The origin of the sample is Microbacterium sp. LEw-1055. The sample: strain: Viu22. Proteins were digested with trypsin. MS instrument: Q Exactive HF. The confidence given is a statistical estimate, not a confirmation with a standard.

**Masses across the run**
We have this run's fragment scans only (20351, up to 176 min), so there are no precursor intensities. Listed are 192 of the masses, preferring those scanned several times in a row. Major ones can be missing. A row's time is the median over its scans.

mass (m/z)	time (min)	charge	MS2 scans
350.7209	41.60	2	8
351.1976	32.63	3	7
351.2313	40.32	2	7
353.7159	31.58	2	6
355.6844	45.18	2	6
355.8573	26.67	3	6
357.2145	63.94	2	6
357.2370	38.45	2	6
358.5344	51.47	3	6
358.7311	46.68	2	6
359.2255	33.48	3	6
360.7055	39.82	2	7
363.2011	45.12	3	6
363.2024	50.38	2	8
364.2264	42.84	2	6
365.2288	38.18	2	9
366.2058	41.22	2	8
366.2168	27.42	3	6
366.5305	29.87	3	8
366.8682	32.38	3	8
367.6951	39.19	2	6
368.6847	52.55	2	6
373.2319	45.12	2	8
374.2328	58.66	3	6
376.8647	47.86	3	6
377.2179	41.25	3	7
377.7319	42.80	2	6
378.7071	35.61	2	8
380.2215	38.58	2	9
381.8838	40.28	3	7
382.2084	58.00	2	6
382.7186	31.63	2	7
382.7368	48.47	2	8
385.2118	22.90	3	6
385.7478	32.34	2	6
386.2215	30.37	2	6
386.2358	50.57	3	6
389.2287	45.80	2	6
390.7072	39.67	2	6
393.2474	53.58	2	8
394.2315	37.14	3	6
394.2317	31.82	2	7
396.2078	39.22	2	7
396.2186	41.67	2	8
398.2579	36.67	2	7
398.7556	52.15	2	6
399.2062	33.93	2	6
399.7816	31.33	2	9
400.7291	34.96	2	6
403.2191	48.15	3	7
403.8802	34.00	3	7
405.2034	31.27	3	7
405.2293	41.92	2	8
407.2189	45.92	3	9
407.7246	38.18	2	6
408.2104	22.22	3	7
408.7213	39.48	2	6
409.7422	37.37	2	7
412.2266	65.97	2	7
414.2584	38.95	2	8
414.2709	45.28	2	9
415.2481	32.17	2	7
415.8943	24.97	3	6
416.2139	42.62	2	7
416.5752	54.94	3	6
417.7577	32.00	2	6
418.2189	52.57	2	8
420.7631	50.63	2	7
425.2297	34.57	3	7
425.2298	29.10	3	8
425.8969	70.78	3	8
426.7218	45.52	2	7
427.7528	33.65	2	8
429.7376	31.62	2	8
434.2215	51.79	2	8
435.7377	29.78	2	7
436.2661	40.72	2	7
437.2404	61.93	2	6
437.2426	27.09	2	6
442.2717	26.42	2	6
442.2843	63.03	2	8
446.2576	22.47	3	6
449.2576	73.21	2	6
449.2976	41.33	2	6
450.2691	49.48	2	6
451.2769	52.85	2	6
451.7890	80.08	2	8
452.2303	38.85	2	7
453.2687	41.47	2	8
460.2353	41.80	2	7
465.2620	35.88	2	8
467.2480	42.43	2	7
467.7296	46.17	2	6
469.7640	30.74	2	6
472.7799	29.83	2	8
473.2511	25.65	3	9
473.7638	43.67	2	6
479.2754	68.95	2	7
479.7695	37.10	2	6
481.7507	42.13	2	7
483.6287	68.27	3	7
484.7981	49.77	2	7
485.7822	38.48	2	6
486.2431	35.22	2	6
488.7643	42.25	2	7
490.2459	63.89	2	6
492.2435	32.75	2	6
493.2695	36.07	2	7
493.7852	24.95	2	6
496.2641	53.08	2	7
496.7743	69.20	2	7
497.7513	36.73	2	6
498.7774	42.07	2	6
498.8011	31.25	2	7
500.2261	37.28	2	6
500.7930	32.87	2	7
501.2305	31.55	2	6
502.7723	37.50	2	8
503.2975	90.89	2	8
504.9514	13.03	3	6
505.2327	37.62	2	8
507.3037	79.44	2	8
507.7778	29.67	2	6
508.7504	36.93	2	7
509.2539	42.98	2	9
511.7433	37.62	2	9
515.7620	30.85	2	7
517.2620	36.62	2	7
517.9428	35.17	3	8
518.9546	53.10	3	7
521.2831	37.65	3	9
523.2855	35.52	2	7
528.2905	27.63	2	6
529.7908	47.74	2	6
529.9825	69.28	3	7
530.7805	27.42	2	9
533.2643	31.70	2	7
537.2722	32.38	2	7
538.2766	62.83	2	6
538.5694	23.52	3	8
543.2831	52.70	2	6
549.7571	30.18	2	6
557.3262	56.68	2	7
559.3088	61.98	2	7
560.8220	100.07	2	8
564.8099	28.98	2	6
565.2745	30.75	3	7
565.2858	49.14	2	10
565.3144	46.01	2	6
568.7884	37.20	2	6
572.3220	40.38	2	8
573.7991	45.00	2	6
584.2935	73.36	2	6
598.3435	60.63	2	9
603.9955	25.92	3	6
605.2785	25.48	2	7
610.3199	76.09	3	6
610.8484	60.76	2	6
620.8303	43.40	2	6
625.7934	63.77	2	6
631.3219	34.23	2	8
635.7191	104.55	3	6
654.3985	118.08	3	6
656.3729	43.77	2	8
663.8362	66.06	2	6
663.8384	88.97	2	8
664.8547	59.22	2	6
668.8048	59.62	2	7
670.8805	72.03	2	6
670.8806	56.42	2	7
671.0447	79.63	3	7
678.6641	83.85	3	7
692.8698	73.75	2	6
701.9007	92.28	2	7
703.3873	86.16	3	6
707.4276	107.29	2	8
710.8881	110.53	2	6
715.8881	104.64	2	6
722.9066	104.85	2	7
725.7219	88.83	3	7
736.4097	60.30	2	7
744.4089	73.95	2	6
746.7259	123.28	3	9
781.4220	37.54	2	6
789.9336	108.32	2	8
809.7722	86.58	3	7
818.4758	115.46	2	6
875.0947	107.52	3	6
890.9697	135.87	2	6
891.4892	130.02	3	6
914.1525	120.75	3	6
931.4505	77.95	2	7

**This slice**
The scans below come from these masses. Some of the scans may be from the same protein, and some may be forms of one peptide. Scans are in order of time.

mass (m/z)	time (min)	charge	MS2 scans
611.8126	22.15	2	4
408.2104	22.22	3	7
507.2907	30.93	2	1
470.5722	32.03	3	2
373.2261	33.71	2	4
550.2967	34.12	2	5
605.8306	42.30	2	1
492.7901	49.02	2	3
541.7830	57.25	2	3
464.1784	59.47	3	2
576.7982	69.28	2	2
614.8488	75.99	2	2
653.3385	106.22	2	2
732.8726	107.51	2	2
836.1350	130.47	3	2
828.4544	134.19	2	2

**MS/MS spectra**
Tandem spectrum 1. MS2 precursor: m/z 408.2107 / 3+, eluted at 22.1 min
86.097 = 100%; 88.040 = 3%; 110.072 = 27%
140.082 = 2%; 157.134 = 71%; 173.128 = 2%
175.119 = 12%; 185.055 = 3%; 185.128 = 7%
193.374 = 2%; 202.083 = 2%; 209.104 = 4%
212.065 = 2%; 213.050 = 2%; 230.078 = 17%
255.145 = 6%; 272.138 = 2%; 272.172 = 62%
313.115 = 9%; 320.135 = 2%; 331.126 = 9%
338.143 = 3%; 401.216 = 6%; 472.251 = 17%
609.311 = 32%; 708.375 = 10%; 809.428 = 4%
Labelled peaks:
175.119,y1
272.172,y2
401.216,y3
472.251,y4
609.311,y5
708.375,y6
809.428,y7
185.128,b2
255.145,y2-NH3
157.134,a2
202.083,internal-DN-CO
209.104,internal-HA
230.078,internal-DN
313.115,internal-DNT-H2O
320.135,internal-HAE-H2O
331.126,internal-DNT
338.143,internal-HAE
86.097,imm(L/I)
88.040,imm(D)
110.072,imm(H)
Rank 1: AIDNTVHAEPR
Confidence: 0.99
Next best: -

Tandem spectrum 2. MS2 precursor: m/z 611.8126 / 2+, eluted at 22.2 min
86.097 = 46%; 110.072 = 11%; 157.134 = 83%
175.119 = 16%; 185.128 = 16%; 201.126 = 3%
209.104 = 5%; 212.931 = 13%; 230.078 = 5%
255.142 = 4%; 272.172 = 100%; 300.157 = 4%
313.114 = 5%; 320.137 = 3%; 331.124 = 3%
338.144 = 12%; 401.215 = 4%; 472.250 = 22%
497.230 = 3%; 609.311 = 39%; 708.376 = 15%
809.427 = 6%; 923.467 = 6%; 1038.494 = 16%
Same neutral mass as scan 1, at another charge and at about the same time. The peaks in common include that scan's b2, y1, y2, y3, y4, y5, y6 and y7.
Labelled peaks:
175.119,y1
272.172,y2
401.215,y3
472.250,y4
609.311,y5
708.376,y6
809.427,y7
923.467,y8
1038.494,y9
185.128,b2
300.157,b3
255.142,y2-NH3
497.230,b5-H2O
157.134,a2
209.104,internal-HA
230.078,internal-DN
313.114,internal-DNT-H2O
320.137,internal-HAE-H2O
331.124,internal-DNT
338.144,internal-HAE
86.097,imm(L/I)
110.072,imm(H)
Rank 1: AIDNTVHAEPR
Confidence: 0.99
Next best: -

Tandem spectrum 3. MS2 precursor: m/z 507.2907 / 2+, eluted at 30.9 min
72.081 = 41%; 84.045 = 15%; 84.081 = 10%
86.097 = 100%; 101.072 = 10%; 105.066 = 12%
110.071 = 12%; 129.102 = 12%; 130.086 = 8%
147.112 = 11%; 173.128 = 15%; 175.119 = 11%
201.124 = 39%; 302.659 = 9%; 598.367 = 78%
Labelled peaks:
175.119,y1
598.367,y6
201.124,b2
173.128,a2
72.081,imm(V)
84.045,imm(Q-NH3)
86.097,imm(L/I)
101.072,imm(Q)
Rank 1: LSSQPGVAVR
Confidence: 0.90
Next best: -

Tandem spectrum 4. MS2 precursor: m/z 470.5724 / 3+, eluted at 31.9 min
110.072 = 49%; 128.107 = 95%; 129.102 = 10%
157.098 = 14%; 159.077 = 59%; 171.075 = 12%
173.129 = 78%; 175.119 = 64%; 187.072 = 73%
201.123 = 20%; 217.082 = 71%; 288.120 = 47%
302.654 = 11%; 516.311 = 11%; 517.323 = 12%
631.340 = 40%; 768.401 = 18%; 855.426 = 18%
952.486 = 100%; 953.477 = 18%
Labelled peaks:
175.119,y1
516.311,y4
631.340,y5
768.401,y6
855.426,y7
952.486,y8
201.123,b2
173.129,a2
159.077,internal-DA-CO
187.072,internal-DA
217.082,internal-TD
288.120,internal-TDA
110.072,imm(H)
Rank 1: VTDAAPSHDELVR
Confidence: 0.99
Next best: -

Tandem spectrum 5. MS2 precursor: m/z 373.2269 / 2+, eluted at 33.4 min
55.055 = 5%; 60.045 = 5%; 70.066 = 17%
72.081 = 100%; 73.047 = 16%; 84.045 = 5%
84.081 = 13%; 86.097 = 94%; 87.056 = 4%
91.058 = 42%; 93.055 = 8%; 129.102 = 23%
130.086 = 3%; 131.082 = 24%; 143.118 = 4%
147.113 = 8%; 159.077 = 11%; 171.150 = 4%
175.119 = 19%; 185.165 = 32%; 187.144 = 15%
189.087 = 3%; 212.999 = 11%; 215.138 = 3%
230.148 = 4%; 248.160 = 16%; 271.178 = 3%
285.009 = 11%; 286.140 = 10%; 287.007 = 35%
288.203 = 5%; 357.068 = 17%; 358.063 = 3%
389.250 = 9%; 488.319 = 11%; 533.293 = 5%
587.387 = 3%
Labelled peaks: no ion series assigned
Rank 1: no reliable match

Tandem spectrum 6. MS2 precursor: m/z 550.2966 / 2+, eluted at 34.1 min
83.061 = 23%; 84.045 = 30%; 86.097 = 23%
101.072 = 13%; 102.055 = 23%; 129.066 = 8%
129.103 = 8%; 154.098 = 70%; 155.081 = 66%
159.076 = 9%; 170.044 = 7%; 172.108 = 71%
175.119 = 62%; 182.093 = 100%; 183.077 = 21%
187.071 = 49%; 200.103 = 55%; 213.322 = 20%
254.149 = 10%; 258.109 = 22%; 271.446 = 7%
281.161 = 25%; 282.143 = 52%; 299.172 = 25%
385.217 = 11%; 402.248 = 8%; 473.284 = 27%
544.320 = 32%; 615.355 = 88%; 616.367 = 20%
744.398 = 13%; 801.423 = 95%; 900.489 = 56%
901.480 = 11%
Labelled peaks:
175.119,y1
402.248,y3
473.284,y4
544.320,y5
615.355,y6
744.398,y7
801.423,y8
900.489,y9
200.103,b2
299.172,b3
385.217,y3-NH3
182.093,b2-H2O
183.077,b2-NH3
281.161,b3-H2O
282.143,b3-NH3
101.072,a1
172.108,a2
159.076,internal-GE-CO
187.071,internal-GE
258.109,internal-GEA
84.045,imm(E-H2O)
86.097,imm(L/I)
102.055,imm(E)
Rank 1: QAVGEAAANIR
Confidence: 0.99
Next best: -
Protein: Large ribosomal subunit protein uL6 (rplF, A0A4Y3QGI5, Microbacterium testaceum)

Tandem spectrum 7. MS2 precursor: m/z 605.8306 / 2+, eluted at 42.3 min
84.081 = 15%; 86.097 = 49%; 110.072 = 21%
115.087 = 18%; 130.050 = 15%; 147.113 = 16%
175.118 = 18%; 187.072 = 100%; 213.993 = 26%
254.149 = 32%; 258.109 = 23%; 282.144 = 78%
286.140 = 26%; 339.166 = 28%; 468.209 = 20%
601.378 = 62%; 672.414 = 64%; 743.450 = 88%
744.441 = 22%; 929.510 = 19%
Labelled peaks:
147.113,y1
601.378,y5
672.414,y6
743.450,y7
929.510,y9
282.144,b3
339.166,b4
468.209,b5
254.149,a3
187.072,internal-GE
258.109,internal-GEA
286.140,internal-VGE
84.081,imm(K-NH3)
86.097,imm(L/I)
Rank 1: [Gln->pyro-Glu]-QAVGEAAANIRK
Confidence: 0.99
Next best: -
Protein: Large ribosomal subunit protein uL6 (rplF, A0A4Y3QGI5, Microbacterium testaceum)

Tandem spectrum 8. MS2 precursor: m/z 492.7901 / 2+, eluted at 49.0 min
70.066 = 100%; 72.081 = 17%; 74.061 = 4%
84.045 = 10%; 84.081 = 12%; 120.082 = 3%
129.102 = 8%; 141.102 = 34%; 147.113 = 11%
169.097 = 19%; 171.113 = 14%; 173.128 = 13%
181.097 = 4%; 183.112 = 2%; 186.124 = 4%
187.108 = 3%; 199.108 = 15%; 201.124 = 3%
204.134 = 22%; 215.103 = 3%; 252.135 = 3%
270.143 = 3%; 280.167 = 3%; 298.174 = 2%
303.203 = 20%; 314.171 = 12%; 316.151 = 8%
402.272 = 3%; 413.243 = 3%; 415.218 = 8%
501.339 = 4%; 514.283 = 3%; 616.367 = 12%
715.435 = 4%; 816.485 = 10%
Labelled peaks:
147.113,y1
204.134,y2
303.203,y3
402.272,y4
501.339,y5
616.367,y6
715.435,y7
816.485,y8
169.097,b2
270.143,b3
129.102,y1-H2O
186.124,y2-H2O
187.108,y2-NH3
252.135,b3-H2O
141.102,a2
171.113,internal-PT-CO
173.128,internal-TV-CO
181.097,internal-PT-H2O
183.112,internal-TV-H2O
199.108,internal-PT
201.124,internal-TV
215.103,internal-VD
280.167,internal-PTV-H2O
298.174,internal-PTV
314.171,internal-VDV
316.151,internal-TVD
415.218,internal-TVDV
70.066,imm(P)
72.081,imm(V)
74.061,imm(T)
84.081,imm(K-NH3)
Rank 1: APTVDVVVGK
Confidence: 0.99
Next best: -

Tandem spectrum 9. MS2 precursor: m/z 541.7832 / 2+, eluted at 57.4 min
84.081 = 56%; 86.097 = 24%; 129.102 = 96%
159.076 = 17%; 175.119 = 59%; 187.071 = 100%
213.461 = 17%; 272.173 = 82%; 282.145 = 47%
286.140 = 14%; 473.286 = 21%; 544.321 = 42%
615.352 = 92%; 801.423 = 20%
Compared with scan 6, this peptide measures about 17.03 Da lighter. Shared peaks include scan 6's y1, y4, y5, y6 and y8. Shifted by that mass: that scan's b3 to 282.145.
Labelled peaks:
175.119,y1
473.286,y4
544.321,y5
615.352,y6
801.423,y8
282.145,b3
159.076,internal-GE-CO
187.071,internal-GE
286.140,internal-VGE
86.097,imm(L/I)
Rank 1: [Gln->pyro-Glu]-QAVGEAAANIR
Confidence: 0.99
Next best: -
Protein: Large ribosomal subunit protein uL6 (rplF, A0A4Y3QGI5, Microbacterium testaceum)

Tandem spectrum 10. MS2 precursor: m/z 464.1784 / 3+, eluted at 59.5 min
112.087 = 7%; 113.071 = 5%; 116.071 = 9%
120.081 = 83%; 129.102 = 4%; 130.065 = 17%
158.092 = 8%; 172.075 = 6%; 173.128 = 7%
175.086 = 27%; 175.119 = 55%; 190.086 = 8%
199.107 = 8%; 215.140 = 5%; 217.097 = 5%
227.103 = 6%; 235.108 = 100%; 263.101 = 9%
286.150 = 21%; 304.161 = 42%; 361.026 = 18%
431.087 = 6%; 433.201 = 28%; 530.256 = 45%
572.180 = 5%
Labelled peaks: no ion series assigned
Rank 1: unassigned

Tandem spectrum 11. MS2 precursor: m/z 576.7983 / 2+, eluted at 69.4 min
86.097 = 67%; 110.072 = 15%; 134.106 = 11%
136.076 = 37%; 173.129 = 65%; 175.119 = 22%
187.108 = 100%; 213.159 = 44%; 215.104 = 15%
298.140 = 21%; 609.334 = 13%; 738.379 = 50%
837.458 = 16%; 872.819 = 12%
Labelled peaks:
175.119,y1
609.334,y5
738.379,y6
837.458,y7
215.104,b2
298.140,b3-H2O
187.108,a2
86.097,imm(L/I)
136.076,imm(Y)
Rank 1: DVTVEGLTYR
Confidence: 0.99
Next best: -

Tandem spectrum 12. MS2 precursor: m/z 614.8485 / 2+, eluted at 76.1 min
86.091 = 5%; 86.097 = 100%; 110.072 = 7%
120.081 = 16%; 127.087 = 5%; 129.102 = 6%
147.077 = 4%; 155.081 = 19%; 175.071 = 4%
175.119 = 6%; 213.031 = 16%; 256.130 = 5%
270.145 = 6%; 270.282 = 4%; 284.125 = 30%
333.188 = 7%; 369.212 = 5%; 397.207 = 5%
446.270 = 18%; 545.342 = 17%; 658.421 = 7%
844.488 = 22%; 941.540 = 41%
Labelled peaks:
175.119,y1
333.188,y3
446.270,y4
545.342,y5
658.421,y6
844.488,y8
941.540,y9
175.071,b2
270.145,b3-H2O
147.077,a2
127.087,internal-PG-CO
155.081,internal-PG
284.125,internal-PGE
397.207,internal-LPGE
86.097,imm(L/I)
Rank 1: SSLPGEIVLTGR
Confidence: 0.99
Next best: -

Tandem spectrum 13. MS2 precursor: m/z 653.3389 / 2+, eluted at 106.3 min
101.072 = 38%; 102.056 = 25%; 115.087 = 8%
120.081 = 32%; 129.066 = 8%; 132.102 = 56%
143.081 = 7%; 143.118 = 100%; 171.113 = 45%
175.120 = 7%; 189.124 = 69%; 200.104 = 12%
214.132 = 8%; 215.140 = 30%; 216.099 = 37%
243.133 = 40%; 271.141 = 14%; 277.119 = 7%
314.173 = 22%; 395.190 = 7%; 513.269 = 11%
Labelled peaks:
132.102,y1
189.124,y2
243.133,b2
314.173,b3
513.269,b5
171.113,y2-H2O
215.140,a2
115.087,internal-AA-CO
143.081,internal-AA
200.104,internal-AQ
216.099,internal-SQ
271.141,internal-AAQ
277.119,internal-FE
101.072,imm(Q)
102.056,imm(E)
120.081,imm(F)
Rank 1: LEAAQFESQLGI
Confidence: 0.90
Next best: -

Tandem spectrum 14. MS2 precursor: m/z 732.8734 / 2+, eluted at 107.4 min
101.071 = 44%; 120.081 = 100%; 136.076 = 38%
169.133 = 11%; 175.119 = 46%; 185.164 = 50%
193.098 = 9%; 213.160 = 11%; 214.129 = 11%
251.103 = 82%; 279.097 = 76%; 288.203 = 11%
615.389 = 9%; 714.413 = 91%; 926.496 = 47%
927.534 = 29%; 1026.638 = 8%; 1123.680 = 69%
Labelled peaks:
175.119,y1
288.203,y2
714.413,y6
926.496,y8
279.097,b2
251.103,a2
120.081,imm(F)
136.076,imm(Y)
Rank 1: DYFLPDPVTELR
Confidence: 0.90
Next best: -

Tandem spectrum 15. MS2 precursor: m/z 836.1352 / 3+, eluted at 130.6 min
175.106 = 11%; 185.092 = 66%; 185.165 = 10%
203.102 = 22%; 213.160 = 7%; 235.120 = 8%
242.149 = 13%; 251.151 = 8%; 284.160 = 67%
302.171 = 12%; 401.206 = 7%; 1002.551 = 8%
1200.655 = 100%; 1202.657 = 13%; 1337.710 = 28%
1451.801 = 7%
Labelled peaks:
1002.551,y10
1200.655,y12
1337.710,y13
203.102,b2
302.171,b3
185.092,b2-H2O
284.160,b3-H2O
175.106,a2
185.165,internal-VL-CO
213.160,internal-VL
235.120,internal-HP
242.149,internal-LQ
251.151,internal-LH
Rank 1: TTVLQLADTLLHPTSGVVSVLGER
Confidence: 0.60
Next best: none of these, probability 0.40

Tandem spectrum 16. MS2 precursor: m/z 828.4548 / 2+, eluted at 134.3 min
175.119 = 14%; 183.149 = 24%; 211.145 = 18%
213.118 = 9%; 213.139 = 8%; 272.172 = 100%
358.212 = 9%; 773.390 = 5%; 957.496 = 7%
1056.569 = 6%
Labelled peaks:
175.119,y1
272.172,y2
957.496,y9
1056.569,y10
183.149,internal-LP-CO
211.145,internal-LP
358.212,internal-PLF
Rank 1: ELPLFVALDGITDPR
Confidence: 0.90
Next best: -

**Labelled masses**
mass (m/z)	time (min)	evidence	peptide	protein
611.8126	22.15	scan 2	AIDNTVHAEPR	-
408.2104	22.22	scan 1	AIDNTVHAEPR	-
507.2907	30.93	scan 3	LSSQPGVAVR	-
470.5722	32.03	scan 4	VTDAAPSHDELVR	-
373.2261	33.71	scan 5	unknown	-
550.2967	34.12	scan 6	QAVGEAAANIR	rplF
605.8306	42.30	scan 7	[Gln->pyro-Glu]-QAVGEAAANIRK	rplF
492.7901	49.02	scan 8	APTVDVVVGK	-
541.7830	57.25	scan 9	[Gln->pyro-Glu]-QAVGEAAANIR	rplF
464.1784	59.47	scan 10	unknown	-
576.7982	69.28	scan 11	DVTVEGLTYR	-
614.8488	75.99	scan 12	SSLPGEIVLTGR	-
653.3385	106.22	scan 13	LEAAQFESQLGI	-
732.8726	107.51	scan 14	DYFLPDPVTELR	-
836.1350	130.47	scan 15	TTVLQLADTLLHPTSGVVSVLGER (uncertain)	-
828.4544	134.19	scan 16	ELPLFVALDGITDPR	-

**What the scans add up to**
- Scans 6, 7 and 9: 2 peptides of Large ribosomal subunit protein uL6 (rplF, A0A4Y3QGI5, Microbacterium testaceum). These scans cover residues 139-150 of its 178 residues.